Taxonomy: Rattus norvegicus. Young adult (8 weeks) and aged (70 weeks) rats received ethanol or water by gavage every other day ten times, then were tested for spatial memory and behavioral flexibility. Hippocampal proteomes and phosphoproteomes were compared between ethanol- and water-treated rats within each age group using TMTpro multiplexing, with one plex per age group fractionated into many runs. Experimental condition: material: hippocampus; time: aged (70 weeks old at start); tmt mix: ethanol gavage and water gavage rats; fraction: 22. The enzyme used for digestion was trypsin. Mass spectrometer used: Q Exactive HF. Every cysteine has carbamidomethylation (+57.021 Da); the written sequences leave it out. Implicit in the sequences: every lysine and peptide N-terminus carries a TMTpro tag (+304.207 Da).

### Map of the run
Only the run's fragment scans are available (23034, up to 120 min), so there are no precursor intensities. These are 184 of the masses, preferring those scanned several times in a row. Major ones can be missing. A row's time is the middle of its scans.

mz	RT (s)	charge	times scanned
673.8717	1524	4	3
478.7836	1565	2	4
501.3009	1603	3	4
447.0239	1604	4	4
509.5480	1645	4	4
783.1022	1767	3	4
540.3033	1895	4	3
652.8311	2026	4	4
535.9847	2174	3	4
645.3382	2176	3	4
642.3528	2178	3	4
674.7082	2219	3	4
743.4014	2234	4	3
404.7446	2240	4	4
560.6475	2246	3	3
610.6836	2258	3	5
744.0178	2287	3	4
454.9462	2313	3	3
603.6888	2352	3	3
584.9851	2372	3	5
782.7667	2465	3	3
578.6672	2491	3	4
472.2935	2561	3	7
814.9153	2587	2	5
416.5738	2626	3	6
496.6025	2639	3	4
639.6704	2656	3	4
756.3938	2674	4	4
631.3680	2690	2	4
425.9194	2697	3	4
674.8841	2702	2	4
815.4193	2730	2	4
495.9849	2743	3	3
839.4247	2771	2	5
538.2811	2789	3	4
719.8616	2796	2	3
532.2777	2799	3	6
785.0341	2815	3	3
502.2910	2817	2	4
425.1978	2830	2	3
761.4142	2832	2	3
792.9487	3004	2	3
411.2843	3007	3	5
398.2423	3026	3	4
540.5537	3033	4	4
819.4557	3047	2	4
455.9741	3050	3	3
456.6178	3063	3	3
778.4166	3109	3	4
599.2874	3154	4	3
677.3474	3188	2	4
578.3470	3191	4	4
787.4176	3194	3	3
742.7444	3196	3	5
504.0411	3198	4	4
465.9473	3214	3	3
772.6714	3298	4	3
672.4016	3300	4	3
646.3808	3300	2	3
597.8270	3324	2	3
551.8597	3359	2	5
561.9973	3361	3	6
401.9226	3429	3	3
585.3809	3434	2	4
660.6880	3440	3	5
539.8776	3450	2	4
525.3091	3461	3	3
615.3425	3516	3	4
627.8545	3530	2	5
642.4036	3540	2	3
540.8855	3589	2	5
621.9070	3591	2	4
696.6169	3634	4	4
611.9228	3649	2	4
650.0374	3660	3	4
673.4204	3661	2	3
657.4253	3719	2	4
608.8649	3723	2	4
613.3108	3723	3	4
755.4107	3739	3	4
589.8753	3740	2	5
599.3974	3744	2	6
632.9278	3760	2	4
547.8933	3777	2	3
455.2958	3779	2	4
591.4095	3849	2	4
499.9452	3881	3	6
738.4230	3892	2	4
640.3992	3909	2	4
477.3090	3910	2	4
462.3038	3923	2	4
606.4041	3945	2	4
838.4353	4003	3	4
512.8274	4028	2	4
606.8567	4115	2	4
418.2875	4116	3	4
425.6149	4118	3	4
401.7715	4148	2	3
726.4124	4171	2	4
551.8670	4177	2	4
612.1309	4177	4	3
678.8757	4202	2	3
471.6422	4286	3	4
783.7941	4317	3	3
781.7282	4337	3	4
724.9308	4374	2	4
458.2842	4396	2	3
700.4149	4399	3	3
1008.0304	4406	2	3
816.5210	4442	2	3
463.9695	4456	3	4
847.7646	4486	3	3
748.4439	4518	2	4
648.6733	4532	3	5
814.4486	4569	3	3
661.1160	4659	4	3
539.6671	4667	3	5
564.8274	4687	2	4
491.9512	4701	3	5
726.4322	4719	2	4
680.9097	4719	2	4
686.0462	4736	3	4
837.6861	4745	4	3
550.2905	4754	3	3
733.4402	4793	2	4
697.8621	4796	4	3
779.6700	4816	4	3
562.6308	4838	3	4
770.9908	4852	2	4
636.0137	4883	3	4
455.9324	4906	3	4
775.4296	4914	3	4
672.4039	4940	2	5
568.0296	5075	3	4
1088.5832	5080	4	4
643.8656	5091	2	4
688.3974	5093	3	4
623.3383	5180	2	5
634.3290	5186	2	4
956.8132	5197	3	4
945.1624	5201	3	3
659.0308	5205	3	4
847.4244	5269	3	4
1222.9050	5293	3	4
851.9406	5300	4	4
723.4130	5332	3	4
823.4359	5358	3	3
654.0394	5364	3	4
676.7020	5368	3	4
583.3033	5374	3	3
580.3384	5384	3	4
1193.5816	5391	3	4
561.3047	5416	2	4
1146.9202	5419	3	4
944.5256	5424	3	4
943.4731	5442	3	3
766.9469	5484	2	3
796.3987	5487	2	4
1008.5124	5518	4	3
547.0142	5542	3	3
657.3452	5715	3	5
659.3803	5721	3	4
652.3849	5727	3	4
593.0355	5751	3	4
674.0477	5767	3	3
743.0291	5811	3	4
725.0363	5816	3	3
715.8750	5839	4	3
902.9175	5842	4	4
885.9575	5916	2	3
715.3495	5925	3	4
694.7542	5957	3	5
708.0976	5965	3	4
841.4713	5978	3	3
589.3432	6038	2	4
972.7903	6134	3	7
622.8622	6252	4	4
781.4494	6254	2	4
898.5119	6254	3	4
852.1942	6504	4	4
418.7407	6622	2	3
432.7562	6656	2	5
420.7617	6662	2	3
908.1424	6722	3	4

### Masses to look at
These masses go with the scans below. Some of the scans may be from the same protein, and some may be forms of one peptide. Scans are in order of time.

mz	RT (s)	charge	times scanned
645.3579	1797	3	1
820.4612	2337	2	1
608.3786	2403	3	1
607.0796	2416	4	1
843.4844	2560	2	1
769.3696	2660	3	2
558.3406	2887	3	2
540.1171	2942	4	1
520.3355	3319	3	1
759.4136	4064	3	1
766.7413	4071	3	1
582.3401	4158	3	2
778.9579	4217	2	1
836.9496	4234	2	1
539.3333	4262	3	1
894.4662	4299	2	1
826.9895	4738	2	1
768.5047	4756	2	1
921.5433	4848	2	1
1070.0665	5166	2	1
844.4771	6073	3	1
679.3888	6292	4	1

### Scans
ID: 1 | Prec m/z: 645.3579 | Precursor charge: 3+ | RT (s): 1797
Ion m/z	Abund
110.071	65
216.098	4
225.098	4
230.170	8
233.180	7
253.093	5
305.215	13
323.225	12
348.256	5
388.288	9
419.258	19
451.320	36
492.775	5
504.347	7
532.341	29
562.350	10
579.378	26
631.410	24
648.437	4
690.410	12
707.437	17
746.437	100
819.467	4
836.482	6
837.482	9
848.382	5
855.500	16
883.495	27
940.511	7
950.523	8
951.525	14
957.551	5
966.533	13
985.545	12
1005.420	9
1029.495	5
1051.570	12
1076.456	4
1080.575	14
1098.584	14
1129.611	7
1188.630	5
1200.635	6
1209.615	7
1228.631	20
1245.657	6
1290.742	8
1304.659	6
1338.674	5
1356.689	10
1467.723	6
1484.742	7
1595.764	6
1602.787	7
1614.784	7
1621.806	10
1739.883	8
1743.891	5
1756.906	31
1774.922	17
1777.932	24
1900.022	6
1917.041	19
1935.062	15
Candidate: NIVDHTNEQQK (prob. 99%)
Protein: Kinesin-like protein (Kif3b, A0ABK0LAF7)
Peak identities:
- y1, 451.320
- y2, 579.378
- y3, 707.437
- y4, 836.482
- y5, 950.523
- y6, 1051.570
- y7, 1188.630
- b1, 419.258
- b2, 532.341
- b3, 631.410
- b4, 746.437
- b5, 883.495
- b6++, 492.775
- b7, 1098.584
- y2-NH3, 562.350
- y3-NH3, 690.410
- b6-H2O, 966.533
- b7-H2O, 1080.575
- b8-H2O, 1209.615
- a2, 504.347
- a5, 855.500
- int TN, 216.098
- int DH-CO, 225.098
- int DH, 253.093
- H immonium, 110.071
- whole tag, 305.215

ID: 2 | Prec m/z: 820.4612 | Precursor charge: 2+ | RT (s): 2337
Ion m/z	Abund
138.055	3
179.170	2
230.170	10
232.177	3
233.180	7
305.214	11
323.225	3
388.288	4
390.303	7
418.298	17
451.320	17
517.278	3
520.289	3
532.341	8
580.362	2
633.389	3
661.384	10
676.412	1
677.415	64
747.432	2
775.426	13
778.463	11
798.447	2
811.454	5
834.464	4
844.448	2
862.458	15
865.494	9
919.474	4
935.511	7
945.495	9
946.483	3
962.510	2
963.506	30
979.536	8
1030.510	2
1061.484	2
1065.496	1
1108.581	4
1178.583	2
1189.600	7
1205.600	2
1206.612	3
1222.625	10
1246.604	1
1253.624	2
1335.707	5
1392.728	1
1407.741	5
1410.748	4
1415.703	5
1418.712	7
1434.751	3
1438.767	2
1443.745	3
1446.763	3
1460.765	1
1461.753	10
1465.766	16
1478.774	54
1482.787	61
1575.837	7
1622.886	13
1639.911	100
Candidate: LNENSTPEK (prob. 99%)
Protein: Sodium channel protein type 2 subunit alpha (Scn2a, P04775)
Peak identities:
- y1, 451.320
- y2, 580.362
- y3, 677.415
- y4, 778.463
- y5, 865.494
- y6, 979.536
- y7, 1108.581
- y8, 1222.625
- b1, 418.298
- b2, 532.341
- b3, 661.384
- b4, 775.426
- b5, 862.458
- b6, 963.506
- b8, 1189.600
- y6-NH3, 962.510
- y8-NH3, 1205.600
- b5-H2O, 844.448
- b6-H2O, 945.495
- b6-NH3, 946.483
- a1, 390.303
- a3, 633.389
- a4, 747.432
- a5, 834.464
- a6, 935.511
- parent-H2O++, 811.454
- parent, 1639.911
- whole tag, 305.214

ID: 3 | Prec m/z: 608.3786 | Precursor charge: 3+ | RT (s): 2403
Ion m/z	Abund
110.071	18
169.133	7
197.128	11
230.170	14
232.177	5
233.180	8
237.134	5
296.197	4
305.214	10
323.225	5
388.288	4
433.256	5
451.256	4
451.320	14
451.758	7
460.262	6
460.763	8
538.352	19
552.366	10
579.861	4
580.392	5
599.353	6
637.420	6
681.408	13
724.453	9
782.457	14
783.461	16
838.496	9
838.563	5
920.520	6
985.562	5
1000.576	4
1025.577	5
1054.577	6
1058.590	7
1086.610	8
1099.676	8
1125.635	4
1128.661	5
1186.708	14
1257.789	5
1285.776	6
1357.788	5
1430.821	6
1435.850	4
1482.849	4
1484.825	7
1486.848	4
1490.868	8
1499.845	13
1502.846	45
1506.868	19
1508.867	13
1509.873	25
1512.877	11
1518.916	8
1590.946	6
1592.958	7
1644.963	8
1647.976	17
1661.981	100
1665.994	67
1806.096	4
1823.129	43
Candidate: KTFNSVSK (prob. 90%)
Protein: Gamma-aminobutyric acid receptor subunit alpha-1 (Gabra1, P62813) (or a close relative)
Peak identities:
- y1, 451.320
- y2, 538.352
- y3, 637.420
- y4, 724.453
- y5, 838.496
- y6, 985.562
- y7, 1086.610
- b2, 838.563
- b4, 1099.676
- b5, 1186.708
- b6, 1285.776
- a6, 1257.789
- parent, 1823.129
- whole tag, 305.214

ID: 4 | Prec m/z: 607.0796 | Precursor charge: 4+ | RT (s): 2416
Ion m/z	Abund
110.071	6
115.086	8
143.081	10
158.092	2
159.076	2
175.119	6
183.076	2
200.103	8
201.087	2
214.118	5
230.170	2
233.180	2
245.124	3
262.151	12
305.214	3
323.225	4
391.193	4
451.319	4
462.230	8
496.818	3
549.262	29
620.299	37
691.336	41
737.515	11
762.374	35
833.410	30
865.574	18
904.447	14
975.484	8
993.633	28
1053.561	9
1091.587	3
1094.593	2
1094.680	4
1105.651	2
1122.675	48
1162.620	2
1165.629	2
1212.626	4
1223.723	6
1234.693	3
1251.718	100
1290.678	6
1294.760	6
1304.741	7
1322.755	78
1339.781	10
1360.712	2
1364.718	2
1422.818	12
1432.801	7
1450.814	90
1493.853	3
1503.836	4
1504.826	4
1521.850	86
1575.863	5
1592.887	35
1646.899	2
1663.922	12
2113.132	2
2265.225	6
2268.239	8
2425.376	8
Candidate: KQQEEAQAAAAAASAESR (prob. 99%)
Protein: Sodium channel protein type 2 subunit alpha (Scn2a, P04775)
Peak identities:
- y1, 175.119
- y2, 262.151
- y3, 391.193
- y4, 462.230
- y5, 549.262
- y6, 620.299
- y7, 691.336
- y8, 762.374
- y9, 833.410
- y10, 904.447
- y11, 975.484
- b1, 737.515
- b2, 865.574
- b3, 993.633
- b4, 1122.675
- b5, 1251.718
- b6, 1322.755
- b7, 1450.814
- b8, 1521.850
- b9, 1592.887
- b10, 1663.922
- y1-NH3, 158.092
- y2-NH3, 245.124
- b4-NH3, 1105.651
- b5-NH3, 1234.693
- b6-H2O, 1304.741
- b7-H2O, 1432.801
- b8-H2O, 1503.836
- b8-NH3, 1504.826
- b9-NH3, 1575.863
- b10-NH3, 1646.899
- a4, 1094.680
- a5, 1223.723
- a6, 1294.760
- a7, 1422.818
- a8, 1493.853
- int AA-CO, 115.086
- int AA, 143.081
- int AS, 159.076
- int EA-H2O, 183.076
- int AQ, 200.103
- int EA, 201.087
- int AAA, 214.118
- whole tag, 305.214

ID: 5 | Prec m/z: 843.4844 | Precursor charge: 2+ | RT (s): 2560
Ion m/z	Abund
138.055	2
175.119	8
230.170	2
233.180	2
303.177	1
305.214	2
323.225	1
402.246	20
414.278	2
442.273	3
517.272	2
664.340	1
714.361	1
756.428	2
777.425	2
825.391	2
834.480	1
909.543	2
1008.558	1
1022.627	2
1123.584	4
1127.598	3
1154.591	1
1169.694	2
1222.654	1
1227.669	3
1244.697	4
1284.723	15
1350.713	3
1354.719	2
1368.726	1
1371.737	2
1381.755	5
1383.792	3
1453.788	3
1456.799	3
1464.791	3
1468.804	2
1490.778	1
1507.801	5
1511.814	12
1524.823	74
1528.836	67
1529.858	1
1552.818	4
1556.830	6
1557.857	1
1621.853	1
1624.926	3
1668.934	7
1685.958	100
Candidate: unidentified

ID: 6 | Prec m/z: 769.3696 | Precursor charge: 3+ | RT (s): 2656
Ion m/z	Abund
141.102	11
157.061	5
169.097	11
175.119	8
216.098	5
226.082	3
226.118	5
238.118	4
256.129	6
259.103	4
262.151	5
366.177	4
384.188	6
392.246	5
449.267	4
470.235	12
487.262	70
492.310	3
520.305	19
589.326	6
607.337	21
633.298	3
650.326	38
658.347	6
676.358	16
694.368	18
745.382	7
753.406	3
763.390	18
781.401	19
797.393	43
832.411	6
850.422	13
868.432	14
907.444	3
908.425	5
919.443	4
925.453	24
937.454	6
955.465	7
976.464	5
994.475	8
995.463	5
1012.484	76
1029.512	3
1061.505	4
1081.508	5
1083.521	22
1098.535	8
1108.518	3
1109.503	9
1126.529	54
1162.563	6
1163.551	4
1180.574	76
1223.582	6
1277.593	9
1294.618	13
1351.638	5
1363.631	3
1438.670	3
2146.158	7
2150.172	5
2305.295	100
Candidate: SGASSSSSGNPASQFYPQSR (prob. 99%)
Protein: Kinesin-like protein (Kif3b, A0ABK0LAF7)
Peak identities:
- y1, 175.119
- y2, 262.151
- y4, 487.262
- y5, 650.326
- y6, 797.393
- y7, 925.453
- y9, 1083.521
- y10, 1180.574
- y12, 1351.638
- y13, 1438.670
- b1, 392.246
- b2, 449.267
- b3, 520.305
- b4, 607.337
- b5, 694.368
- b6, 781.401
- b7, 868.432
- b8, 955.465
- b9, 1012.484
- b10, 1126.529
- b11, 1223.582
- b12, 1294.618
- y4-NH3, 470.235
- y5-NH3, 633.298
- y7-H2O, 907.444
- y7-NH3, 908.425
- y8-NH3, 995.463
- y10-H2O, 1162.563
- y10-NH3, 1163.551
- b4-H2O, 589.326
- b5-H2O, 676.358
- b6-H2O, 763.390
- b7-H2O, 850.422
- b8-H2O, 937.454
- b9-H2O, 994.475
- b10-H2O, 1108.518
- b10-NH3, 1109.503
- b12-NH3, 1277.593
- b13-H2O, 1363.631
- a3, 492.310
- a6, 753.406
- a10, 1098.535
- int PA-CO, 141.102
- int PA, 169.097
- int SQ, 216.098
- int PQ, 226.118
- int PAS-H2O, 238.118
- int PAS, 256.129
- int SGN, 259.103
- int PASQ, 384.188

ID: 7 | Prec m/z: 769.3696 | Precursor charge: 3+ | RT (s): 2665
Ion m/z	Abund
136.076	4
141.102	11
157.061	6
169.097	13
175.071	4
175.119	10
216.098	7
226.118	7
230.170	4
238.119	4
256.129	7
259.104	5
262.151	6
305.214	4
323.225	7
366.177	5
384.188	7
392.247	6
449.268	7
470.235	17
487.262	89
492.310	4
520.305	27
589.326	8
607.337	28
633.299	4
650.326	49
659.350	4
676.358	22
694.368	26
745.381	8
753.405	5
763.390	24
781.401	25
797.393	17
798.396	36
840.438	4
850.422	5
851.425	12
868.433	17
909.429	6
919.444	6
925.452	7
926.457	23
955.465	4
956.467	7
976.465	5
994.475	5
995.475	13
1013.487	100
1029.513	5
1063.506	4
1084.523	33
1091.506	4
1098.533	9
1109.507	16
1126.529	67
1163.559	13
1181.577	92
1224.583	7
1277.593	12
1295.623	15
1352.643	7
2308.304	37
The same precursor as scan 6 and at about the same time. Recurring here: that scan's b8, b10, y1, y2, y4, y5, y6 and y7.
Candidate: SGASSSSSGNPASQFYPQSR (prob. 99%)
Protein: Kinesin-like protein (Kif3b, A0ABK0LAF7)
Peak identities:
- y1, 175.119
- y2, 262.151
- y4, 487.262
- y5, 650.326
- y6, 797.393
- y7, 925.452
- b1, 392.247
- b2, 449.268
- b3, 520.305
- b4, 607.337
- b5, 694.368
- b6, 781.401
- b7, 868.433
- b8, 955.465
- b10, 1126.529
- y4-NH3, 470.235
- y5-NH3, 633.299
- b4-H2O, 589.326
- b5-H2O, 676.358
- b6-H2O, 763.390
- b7-H2O, 850.422
- b9-H2O, 994.475
- b10-NH3, 1109.507
- b12-NH3, 1277.593
- a3, 492.310
- a6, 753.405
- a7, 840.438
- a10, 1098.533
- int PA-CO, 141.102
- int SS-H2O, 157.061
- int PA, 169.097
- int SS, 175.071
- int SQ, 216.098
- int PQ, 226.118
- int PAS-H2O, 238.119
- int PAS, 256.129
- int SGN, 259.104
- int PASQ, 384.188
- Y immonium, 136.076
- whole tag, 305.214

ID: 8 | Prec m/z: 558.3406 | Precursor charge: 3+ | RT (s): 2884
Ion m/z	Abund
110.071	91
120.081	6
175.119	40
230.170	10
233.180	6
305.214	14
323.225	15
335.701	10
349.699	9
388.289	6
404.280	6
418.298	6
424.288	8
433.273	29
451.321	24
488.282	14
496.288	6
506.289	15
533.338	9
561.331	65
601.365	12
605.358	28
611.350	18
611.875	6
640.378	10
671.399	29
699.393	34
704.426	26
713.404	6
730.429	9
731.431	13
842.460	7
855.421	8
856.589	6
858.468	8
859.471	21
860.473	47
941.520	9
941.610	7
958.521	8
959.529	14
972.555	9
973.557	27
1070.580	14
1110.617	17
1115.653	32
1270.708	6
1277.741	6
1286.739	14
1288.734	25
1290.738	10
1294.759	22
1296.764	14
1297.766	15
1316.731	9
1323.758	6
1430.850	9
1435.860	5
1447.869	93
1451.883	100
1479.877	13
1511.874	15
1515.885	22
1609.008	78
Candidate: FKGPM[Oxidation]TVLR (prob. 90%)
Protein: Gamma-aminobutyric acid receptor subunit alpha-1 (Gabra1, P62813)
Peak identities:
- y1, 175.119
- b3, 941.610
- b6, 1286.739
- a1, 424.288
- a2, 856.589
- F immonium, 120.081
- whole tag, 305.214

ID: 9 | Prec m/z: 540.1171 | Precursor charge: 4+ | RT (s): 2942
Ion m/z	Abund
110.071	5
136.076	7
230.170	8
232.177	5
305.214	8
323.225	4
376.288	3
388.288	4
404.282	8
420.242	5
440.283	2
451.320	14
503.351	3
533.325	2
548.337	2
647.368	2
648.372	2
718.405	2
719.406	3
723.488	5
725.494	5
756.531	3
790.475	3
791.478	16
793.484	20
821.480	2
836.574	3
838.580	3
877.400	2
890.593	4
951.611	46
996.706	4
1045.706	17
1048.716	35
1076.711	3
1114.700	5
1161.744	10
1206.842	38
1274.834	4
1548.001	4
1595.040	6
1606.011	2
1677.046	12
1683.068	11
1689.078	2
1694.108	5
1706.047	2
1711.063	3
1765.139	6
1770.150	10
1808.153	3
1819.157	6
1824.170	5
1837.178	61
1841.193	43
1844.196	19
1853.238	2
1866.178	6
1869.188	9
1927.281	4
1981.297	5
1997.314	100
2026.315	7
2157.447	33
Candidate: VKDPLIKK (prob. 99%)
Protein: Gamma-aminobutyric acid receptor subunit alpha-1 (Gabra1, P62813)
Peak identities:
- y1, 451.320
- y3, 996.706
- y5, 1206.842
- b1, 404.282
- b3, 951.611
- b5, 1161.744
- b6, 1274.834
- a1, 376.288
- parent, 2157.447
- whole tag, 305.214

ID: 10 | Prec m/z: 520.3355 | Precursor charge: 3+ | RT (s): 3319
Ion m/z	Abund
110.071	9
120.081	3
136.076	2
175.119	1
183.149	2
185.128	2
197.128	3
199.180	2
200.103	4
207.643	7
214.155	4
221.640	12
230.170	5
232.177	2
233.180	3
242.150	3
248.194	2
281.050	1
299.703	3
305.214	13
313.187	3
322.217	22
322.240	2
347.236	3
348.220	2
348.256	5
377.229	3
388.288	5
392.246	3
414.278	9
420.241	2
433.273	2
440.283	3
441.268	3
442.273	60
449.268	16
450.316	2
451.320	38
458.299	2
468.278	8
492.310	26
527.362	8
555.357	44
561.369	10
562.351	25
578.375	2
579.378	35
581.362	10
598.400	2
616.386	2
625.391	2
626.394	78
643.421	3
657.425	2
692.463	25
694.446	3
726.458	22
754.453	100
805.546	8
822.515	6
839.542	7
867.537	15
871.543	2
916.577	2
Candidate: HLAQLLQK (prob. 99%)
Protein: GH3 domain containing (Ghdc, D3ZX06)
Peak identities:
- y1, 451.320
- y2, 579.378
- y3, 692.463
- y4, 805.546
- b1, 442.273
- b1++, 221.640
- b2, 555.357
- b3, 626.394
- b4, 754.453
- b5, 867.537
- y2-H2O, 561.369
- y2-NH3, 562.351
- y5-NH3, 916.577
- a1, 414.278
- a2, 527.362
- a3, 598.400
- a4, 726.458
- a5, 839.542
- int LA, 185.128
- int AQ, 200.103
- int QL-CO, 214.155
- int QL, 242.150
- int LAQ, 313.187
- H immonium, 110.071
- whole tag, 305.214

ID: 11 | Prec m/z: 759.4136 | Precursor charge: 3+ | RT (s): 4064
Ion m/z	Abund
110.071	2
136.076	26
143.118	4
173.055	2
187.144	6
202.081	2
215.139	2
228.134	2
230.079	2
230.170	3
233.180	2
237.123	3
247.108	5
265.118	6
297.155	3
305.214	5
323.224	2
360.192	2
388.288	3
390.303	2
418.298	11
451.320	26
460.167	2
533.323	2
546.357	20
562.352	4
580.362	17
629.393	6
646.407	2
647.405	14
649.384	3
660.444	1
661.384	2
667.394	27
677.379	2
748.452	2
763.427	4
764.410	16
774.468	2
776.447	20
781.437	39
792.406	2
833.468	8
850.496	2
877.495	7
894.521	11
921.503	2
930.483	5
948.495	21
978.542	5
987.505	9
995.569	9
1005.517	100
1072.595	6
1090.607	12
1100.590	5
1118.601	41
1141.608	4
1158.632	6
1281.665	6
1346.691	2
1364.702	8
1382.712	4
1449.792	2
Candidate: LQTEGDGIYTLNSEK (prob. 99%)
Protein: Haptoglobin (Hp, P06866)
Peak identities:
- y1, 451.320
- y2, 580.362
- y3, 667.394
- y4, 781.437
- y5, 894.521
- y6, 995.569
- y7, 1158.632
- b1, 418.298
- b2, 546.357
- b3, 647.405
- b4, 776.447
- b5, 833.468
- b6, 948.495
- b7, 1005.517
- b8, 1118.601
- b9, 1281.665
- b10, 1382.712
- y2-H2O, 562.352
- y3-H2O, 649.384
- y4-H2O, 763.427
- y4-NH3, 764.410
- y5-NH3, 877.495
- y6-NH3, 978.542
- y7-NH3, 1141.608
- b3-H2O, 629.393
- b6-H2O, 930.483
- b7-H2O, 987.505
- b8-H2O, 1100.590
- b10-H2O, 1364.702
- a1, 390.303
- a4, 748.452
- a8, 1090.607
- int GD, 173.055
- int TL-CO, 187.144
- int NS, 202.081
- int TL, 215.139
- int LN, 228.134
- int GDG, 230.079
- int YT-CO, 237.123
- int YT-H2O, 247.108
- int YT, 265.118
- Y immonium, 136.076
- whole tag, 305.214

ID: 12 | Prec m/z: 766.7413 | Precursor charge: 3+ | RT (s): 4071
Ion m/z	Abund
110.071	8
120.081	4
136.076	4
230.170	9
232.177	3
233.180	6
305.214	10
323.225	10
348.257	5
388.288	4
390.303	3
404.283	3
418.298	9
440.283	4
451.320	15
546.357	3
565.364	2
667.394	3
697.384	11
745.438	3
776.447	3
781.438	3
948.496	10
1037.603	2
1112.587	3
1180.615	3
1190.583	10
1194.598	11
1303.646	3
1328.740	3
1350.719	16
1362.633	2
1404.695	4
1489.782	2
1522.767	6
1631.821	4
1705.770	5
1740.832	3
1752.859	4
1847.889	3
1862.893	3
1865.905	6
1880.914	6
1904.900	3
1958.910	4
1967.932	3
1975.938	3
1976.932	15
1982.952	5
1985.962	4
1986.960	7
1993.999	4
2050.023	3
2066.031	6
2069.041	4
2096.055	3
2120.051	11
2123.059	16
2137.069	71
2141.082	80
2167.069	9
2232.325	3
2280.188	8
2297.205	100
Candidate: unidentified

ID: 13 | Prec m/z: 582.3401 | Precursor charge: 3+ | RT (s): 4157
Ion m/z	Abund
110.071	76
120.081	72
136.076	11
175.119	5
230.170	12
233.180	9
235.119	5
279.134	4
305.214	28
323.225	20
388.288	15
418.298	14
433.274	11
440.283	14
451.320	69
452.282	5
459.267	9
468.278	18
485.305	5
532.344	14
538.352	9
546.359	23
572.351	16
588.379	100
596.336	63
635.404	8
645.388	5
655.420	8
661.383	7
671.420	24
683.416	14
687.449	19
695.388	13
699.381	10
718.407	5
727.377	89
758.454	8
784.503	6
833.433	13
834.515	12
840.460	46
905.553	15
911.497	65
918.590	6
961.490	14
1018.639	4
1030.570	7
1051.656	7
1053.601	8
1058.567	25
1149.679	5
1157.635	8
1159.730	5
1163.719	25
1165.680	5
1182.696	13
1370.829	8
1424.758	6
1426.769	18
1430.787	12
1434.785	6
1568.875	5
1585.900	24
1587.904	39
Candidate: YQMLAFVHK (prob. 99%)
Protein: ARF GTPase-activating protein GIT1 (Git1, Q9Z272)
Peak identities:
- y1, 451.320
- y2, 588.379
- y3, 687.449
- y4, 834.515
- y5, 905.553
- y6, 1018.639
- y7, 1149.679
- b1, 468.278
- b2, 596.336
- b3, 727.377
- b4, 840.460
- b5, 911.497
- b6, 1058.567
- b7, 1157.635
- a1, 440.283
- a3, 699.381
- a6, 1030.570
- H immonium, 110.071
- F immonium, 120.081
- Y immonium, 136.076
- whole tag, 305.214

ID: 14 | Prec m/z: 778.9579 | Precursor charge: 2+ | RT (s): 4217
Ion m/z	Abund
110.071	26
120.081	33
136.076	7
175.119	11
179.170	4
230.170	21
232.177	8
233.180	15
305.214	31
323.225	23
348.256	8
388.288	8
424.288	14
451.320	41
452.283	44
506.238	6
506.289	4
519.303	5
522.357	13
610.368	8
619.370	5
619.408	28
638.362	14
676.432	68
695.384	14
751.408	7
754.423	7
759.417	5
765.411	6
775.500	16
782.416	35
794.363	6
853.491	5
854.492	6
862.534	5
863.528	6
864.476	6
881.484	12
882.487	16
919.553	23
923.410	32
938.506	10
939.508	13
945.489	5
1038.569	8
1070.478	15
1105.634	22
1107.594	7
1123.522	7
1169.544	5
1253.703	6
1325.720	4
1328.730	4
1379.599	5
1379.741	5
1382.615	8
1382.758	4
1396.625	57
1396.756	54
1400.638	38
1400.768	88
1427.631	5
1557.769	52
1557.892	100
Candidate: FWGSVGPAK (prob. 99%)
Protein: GH3 domain containing (Ghdc, D3ZX06)
Peak identities:
- y1, 451.320
- y2, 522.357
- y3, 619.408
- y4, 676.432
- y5, 775.500
- y6, 862.534
- y7, 919.553
- y8, 1105.634
- b1, 452.283
- b2, 638.362
- b3, 695.384
- b4, 782.416
- b5, 881.484
- b6, 938.506
- a1, 424.288
- a2, 610.368
- a4, 754.423
- a5, 853.491
- F immonium, 120.081
- whole tag, 305.214
Likely co-fragmented peptide: MDENEFVAVTSTNAAK, 3+, precursor 779.08. Ions: b4 794.363, b5 923.410, b6 1070.478, b7 1169.544

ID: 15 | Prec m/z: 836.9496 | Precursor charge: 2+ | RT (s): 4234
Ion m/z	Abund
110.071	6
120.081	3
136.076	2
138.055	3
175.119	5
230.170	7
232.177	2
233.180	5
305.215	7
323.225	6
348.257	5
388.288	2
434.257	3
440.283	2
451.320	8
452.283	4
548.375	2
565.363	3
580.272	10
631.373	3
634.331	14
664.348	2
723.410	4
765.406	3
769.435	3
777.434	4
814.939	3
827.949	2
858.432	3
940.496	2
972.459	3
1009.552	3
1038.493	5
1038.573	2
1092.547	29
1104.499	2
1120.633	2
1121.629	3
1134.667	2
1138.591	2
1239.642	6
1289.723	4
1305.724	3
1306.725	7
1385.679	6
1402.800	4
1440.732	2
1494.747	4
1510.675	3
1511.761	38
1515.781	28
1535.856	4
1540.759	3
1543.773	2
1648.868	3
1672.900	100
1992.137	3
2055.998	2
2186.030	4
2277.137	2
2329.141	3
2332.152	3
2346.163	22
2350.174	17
Candidate: ETELYNTVMLR (prob. 90%)
Protein: Activin receptor type-1 (Acvr1, P80201)
Peak identities:
- y1, 175.119
- y8, 1009.552
- y9, 1138.591
- y10, 1239.642
- b1, 434.257
- b3, 664.348
- b4, 777.434
- b5, 940.496
- parent-H2O++, 827.949
- parent, 1672.900
- Y immonium, 136.076
- whole tag, 305.215

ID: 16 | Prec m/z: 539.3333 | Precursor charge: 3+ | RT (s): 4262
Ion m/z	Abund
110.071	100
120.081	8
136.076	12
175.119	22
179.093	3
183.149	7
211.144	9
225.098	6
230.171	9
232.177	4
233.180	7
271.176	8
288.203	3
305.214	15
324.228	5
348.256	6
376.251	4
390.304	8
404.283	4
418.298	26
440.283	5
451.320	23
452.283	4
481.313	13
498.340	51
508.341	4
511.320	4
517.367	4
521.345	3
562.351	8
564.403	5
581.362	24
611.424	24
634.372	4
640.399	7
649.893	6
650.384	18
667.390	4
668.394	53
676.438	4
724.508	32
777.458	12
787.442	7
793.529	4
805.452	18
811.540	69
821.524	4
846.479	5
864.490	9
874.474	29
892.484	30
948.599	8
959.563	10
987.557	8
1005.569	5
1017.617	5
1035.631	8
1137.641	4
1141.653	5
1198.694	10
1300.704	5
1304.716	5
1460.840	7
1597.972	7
Candidate: IYSHSLLPIIR (prob. 99%)
Protein: Trifunctional purine biosynthetic protein adenosine-3 (Gart, A6JLG8)
Peak identities:
- y1, 175.119
- y2, 288.203
- y4, 498.340
- y5, 611.424
- y6, 724.508
- y7, 811.540
- y8, 948.599
- y9, 1035.631
- y10, 1198.694
- b1, 418.298
- b2, 581.362
- b3, 668.394
- b4, 805.452
- b5, 892.484
- b6, 1005.569
- y2-NH3, 271.176
- y4-NH3, 481.313
- y7-H2O, 793.529
- y9-H2O, 1017.617
- b3-H2O, 650.384
- b4-H2O, 787.442
- b5-H2O, 874.474
- b6-H2O, 987.557
- a1, 390.304
- a3, 640.399
- a4, 777.458
- a5, 864.490
- int LP-CO, 183.149
- int LP, 211.144
- int SH, 225.098
- int LLP, 324.228
- H immonium, 110.071
- Y immonium, 136.076
- whole tag, 305.214

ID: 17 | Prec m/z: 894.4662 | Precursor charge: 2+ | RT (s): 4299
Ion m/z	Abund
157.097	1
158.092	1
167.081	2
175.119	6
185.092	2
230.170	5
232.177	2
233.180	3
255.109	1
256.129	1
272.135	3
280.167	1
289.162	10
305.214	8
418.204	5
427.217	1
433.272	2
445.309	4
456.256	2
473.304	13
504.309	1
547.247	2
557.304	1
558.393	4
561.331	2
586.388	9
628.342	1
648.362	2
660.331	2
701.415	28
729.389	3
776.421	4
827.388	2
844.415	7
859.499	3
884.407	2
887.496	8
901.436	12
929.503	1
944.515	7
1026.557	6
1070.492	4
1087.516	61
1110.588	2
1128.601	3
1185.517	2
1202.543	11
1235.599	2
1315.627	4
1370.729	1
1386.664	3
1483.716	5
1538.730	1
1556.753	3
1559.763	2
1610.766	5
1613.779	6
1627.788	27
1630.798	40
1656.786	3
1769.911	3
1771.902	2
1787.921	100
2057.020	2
Candidate: PAIDWGPSLEENR (prob. 99%)
Protein: Sodium-dependent proline transporter (Slc6a7, P28573)
Peak identities:
- y1, 175.119
- y2, 289.162
- y3, 418.204
- y4, 547.247
- y5, 660.331
- y7, 844.415
- y8, 901.436
- y9, 1087.516
- y10, 1202.543
- y11, 1315.627
- y12, 1386.664
- b2, 473.304
- b3, 586.388
- b4, 701.415
- b5, 887.496
- b6, 944.515
- b8, 1128.601
- b10, 1370.729
- y1-NH3, 158.092
- y2-NH3, 272.135
- y7-NH3, 827.388
- y8-NH3, 884.407
- y9-NH3, 1070.492
- y10-NH3, 1185.517
- b8-H2O, 1110.588
- a2, 445.309
- a3, 558.393
- a5, 859.499
- parent, 1787.921
- int PS-CO, 157.097
- int PS-H2O, 167.081
- int PS, 185.092
- int PSLE, 427.217
- whole tag, 305.214

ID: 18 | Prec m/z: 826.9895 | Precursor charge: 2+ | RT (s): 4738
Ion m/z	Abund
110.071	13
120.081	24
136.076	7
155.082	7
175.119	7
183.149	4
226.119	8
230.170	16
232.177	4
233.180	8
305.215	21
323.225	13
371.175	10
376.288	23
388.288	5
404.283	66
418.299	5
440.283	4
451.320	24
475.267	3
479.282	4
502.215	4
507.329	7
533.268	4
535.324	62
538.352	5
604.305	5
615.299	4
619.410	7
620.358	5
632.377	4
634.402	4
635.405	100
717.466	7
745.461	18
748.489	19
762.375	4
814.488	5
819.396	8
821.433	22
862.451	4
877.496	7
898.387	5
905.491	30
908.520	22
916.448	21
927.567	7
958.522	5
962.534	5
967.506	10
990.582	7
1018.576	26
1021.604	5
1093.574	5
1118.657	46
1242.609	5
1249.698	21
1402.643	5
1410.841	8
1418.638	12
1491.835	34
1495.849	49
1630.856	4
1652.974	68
Candidate: VMPICLPSK (prob. 99%)
Protein: Haptoglobin (Hp, P06866)
Peak identities:
- y1, 451.320
- y2, 538.352
- y3, 635.405
- y4, 748.489
- y5, 908.520
- y6, 1021.604
- y7, 1118.657
- y8, 1249.698
- b1, 404.283
- b2, 535.324
- b3, 632.377
- b4, 745.461
- b5, 905.491
- b6, 1018.576
- a1, 376.288
- a2, 507.329
- a4, 717.466
- a5, 877.496
- a6, 990.582
- parent, 1652.974
- int PIC, 371.175
- int MPIC, 502.215
- whole tag, 305.215

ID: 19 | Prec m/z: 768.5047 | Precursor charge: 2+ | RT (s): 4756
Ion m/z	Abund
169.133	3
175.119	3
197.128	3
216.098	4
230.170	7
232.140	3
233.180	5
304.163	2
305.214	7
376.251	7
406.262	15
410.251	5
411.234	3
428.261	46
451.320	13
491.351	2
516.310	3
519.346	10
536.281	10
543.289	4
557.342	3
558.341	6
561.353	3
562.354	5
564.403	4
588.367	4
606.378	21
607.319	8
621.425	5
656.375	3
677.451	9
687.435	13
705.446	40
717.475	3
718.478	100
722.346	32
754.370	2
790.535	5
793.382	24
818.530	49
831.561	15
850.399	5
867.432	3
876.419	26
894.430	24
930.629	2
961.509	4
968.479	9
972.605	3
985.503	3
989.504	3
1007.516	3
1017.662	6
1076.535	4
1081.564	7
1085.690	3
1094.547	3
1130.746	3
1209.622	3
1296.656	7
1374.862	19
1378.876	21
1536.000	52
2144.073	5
Candidate: TISVIPGLK (prob. 99%)
Protein: Sodium channel protein type 2 subunit alpha (Scn2a, P04775) (or a close relative)
Peak identities:
- y1, 451.320
- y2, 564.403
- y3, 621.425
- y4, 718.478
- y5, 831.561
- y6, 930.629
- y7, 1017.662
- y8, 1130.746
- b1, 406.262
- b2, 519.346
- b3, 606.378
- b4, 705.446
- b5, 818.530
- b7, 972.605
- b8, 1085.690
- b3-H2O, 588.367
- b4-H2O, 687.435
- a2, 491.351
- a4, 677.451
- a5, 790.535
- parent, 1536.000
- whole tag, 305.214

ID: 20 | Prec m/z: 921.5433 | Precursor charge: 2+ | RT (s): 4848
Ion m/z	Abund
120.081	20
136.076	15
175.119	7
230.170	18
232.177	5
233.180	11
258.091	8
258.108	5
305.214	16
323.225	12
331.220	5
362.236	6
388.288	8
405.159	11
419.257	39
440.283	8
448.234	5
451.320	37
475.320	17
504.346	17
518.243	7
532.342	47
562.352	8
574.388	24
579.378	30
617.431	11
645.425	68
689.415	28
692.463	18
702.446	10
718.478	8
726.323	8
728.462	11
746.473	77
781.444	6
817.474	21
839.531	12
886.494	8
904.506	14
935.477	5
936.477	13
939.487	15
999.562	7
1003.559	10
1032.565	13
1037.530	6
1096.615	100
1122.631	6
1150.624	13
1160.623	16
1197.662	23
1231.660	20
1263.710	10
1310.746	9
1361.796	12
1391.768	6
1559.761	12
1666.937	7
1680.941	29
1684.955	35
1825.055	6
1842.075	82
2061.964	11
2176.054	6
Candidate: NLLTPCFIQK (prob. 99%)
Protein: Beta-hexosaminidase subunit beta (Hexb, Q6AXR4)
Peak identities:
- y1, 451.320
- y2, 579.378
- y3, 692.463
- y4, 839.531
- y5, 999.562
- y6, 1096.615
- y7, 1197.662
- y8, 1310.746
- b1, 419.257
- b2, 532.342
- b3, 645.425
- b4, 746.473
- b6, 1003.559
- b7, 1150.624
- b8, 1263.710
- b9, 1391.768
- y2-NH3, 562.352
- b4-H2O, 728.462
- a2, 504.346
- a3, 617.431
- a4, 718.478
- a7, 1122.631
- parent, 1842.075
- int PC, 258.091
- int PCF, 405.159
- int PCFI, 518.243
- F immonium, 120.081
- whole tag, 305.214

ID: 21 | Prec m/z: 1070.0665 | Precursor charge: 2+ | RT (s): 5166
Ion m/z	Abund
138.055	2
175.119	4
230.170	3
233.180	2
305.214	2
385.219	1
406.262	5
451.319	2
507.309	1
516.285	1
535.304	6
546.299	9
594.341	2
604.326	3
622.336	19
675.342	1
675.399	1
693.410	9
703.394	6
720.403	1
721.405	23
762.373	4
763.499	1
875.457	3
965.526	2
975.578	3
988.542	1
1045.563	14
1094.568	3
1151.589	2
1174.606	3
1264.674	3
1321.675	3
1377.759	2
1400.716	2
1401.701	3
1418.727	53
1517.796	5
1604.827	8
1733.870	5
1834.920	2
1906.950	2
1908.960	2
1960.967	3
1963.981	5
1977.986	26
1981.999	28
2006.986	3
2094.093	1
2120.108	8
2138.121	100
Candidate: TESVPFEGLLSEGSNIR (prob. 99%)
Protein: Seizure 6-like protein (Sez6l, D4AD89)
Peak identities:
- y1, 175.119
- y5, 546.299
- y6, 675.342
- y7, 762.373
- y8, 875.457
- y9, 988.542
- y10, 1045.563
- y11, 1174.606
- y12, 1321.675
- y13, 1418.727
- y14, 1517.796
- y15, 1604.827
- y16, 1733.870
- b1, 406.262
- b2, 535.304
- b3, 622.336
- b4, 721.405
- b6, 965.526
- b7, 1094.568
- b8, 1151.589
- b9, 1264.674
- b10, 1377.759
- y3-NH3, 385.219
- y13-H2O, 1400.716
- y13-NH3, 1401.701
- b3-H2O, 604.326
- b4-H2O, 703.394
- a2, 507.309
- a3, 594.341
- a4, 693.410
- whole tag, 305.214

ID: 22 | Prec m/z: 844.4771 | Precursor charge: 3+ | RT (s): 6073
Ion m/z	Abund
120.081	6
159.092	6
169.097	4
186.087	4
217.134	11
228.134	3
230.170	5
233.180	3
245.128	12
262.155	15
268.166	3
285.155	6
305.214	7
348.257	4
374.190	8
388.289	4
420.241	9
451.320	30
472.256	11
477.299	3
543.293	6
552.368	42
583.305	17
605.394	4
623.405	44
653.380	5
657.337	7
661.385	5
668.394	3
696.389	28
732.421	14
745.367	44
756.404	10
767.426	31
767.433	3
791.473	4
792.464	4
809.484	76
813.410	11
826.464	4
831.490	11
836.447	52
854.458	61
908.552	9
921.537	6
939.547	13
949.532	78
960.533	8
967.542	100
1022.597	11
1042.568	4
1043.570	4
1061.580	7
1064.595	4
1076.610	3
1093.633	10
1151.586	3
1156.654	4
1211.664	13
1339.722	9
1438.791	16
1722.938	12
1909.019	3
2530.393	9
Candidate: DYIASLPFQVANVWATK (prob. 99%)
Protein: Anaphase-promoting complex subunit 1 (Anapc1, A6HQ36)
Peak identities:
- y1, 451.320
- y2, 552.368
- y3, 623.405
- y4, 809.484
- y5, 908.552
- y6, 1022.597
- y7, 1093.633
- b1, 420.241
- b2, 583.305
- b3, 696.389
- b4, 767.426
- b5, 854.458
- b6, 967.542
- b7, 1064.595
- b8, 1211.664
- b9, 1339.722
- b10, 1438.791
- b13, 1722.938
- b14, 1909.019
- y3-H2O, 605.394
- y4-H2O, 791.473
- y4-NH3, 792.464
- y7-NH3, 1076.610
- b5-H2O, 836.447
- b6-H2O, 949.532
- a3, 668.394
- a5, 826.464
- a6, 939.547
- int AN, 186.087
- int PF-CO, 217.134
- int QV, 228.134
- int PF, 245.128
- int VAN, 285.155
- int PFQV, 472.256
- int PFQVA, 543.293
- int PFQVAN, 657.337
- F immonium, 120.081
- W immonium, 159.092
- whole tag, 305.214

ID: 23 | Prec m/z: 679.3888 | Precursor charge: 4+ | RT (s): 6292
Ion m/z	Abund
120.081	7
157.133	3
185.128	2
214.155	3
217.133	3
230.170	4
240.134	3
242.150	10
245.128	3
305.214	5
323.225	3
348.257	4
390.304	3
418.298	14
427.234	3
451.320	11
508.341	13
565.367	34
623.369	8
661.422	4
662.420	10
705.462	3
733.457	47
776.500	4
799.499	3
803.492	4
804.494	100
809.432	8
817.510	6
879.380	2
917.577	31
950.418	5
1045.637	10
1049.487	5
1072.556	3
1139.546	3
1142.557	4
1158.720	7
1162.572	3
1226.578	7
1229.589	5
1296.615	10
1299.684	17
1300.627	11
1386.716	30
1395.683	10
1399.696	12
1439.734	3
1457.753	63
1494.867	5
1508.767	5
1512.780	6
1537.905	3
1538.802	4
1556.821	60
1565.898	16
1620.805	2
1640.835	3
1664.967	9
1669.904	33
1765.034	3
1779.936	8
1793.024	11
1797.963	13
Candidate: unknown

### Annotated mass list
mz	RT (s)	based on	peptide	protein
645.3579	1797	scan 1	NIVDHTNEQQK	Kif3b
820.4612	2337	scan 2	LNENSTPEK	Scn2a
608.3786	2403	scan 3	KTFNSVSK	Gabra1 (or a close relative)
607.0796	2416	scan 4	KQQEEAQAAAAAASAESR	Scn2a
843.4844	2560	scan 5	unknown	-
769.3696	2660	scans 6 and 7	SGASSSSSGNPASQFYPQSR	Kif3b
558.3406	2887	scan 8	FKGPM[Oxidation]TVLR	Gabra1
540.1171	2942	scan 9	VKDPLIKK	Gabra1
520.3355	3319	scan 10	HLAQLLQK	Ghdc
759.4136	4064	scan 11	LQTEGDGIYTLNSEK	Hp
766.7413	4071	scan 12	unknown	-
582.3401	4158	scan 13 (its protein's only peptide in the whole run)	YQMLAFVHK	Git1 (rests on one peptide)
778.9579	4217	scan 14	FWGSVGPAK	Ghdc
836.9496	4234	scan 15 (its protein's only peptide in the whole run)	ETELYNTVMLR	Acvr1 (rests on one peptide)
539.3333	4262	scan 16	IYSHSLLPIIR	Gart
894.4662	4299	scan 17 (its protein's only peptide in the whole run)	PAIDWGPSLEENR	Slc6a7 (rests on one peptide)
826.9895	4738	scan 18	VMPICLPSK	Hp
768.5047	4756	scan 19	TISVIPGLK	Scn2a (or a close relative)
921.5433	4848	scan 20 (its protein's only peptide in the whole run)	NLLTPCFIQK	Hexb (rests on one peptide)
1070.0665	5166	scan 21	TESVPFEGLLSEGSNIR	Sez6l
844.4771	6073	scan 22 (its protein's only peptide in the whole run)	DYIASLPFQVANVWATK	Anapc1 (rests on one peptide)
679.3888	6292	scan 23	unknown	-

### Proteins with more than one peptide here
- Scans 1, 6 and 7: 2 peptides of Kinesin-like protein (Kif3b, A0ABK0LAF7). These scans cover residues 480-490 and 723-742 of its 747 residues.
- Scans 2, 4 and 19: 3 peptides of Sodium channel protein type 2 subunit alpha (Scn2a, P04775). These scans cover residues 227-235, 455-472 and 1954-1962 of its 2005 residues. 1 of the peptides could also come from a close relative.
- Scans 3, 8 and 9: 3 peptides of Gamma-aminobutyric acid receptor subunit alpha-1 (Gabra1, P62813). These scans cover residues 103-111, 356-363 and 410-417 of its 455 residues. 1 of the peptides could also come from a close relative.
- Scans 10 and 14: 2 peptides of GH3 domain containing (Ghdc, D3ZX06). These scans cover residues 473-481 and 516-523 of its 527 residues.
- Scans 11 and 18: 2 peptides of Haptoglobin (Hp, P06866). These scans cover residues 58-72 and 203-211 of its 347 residues.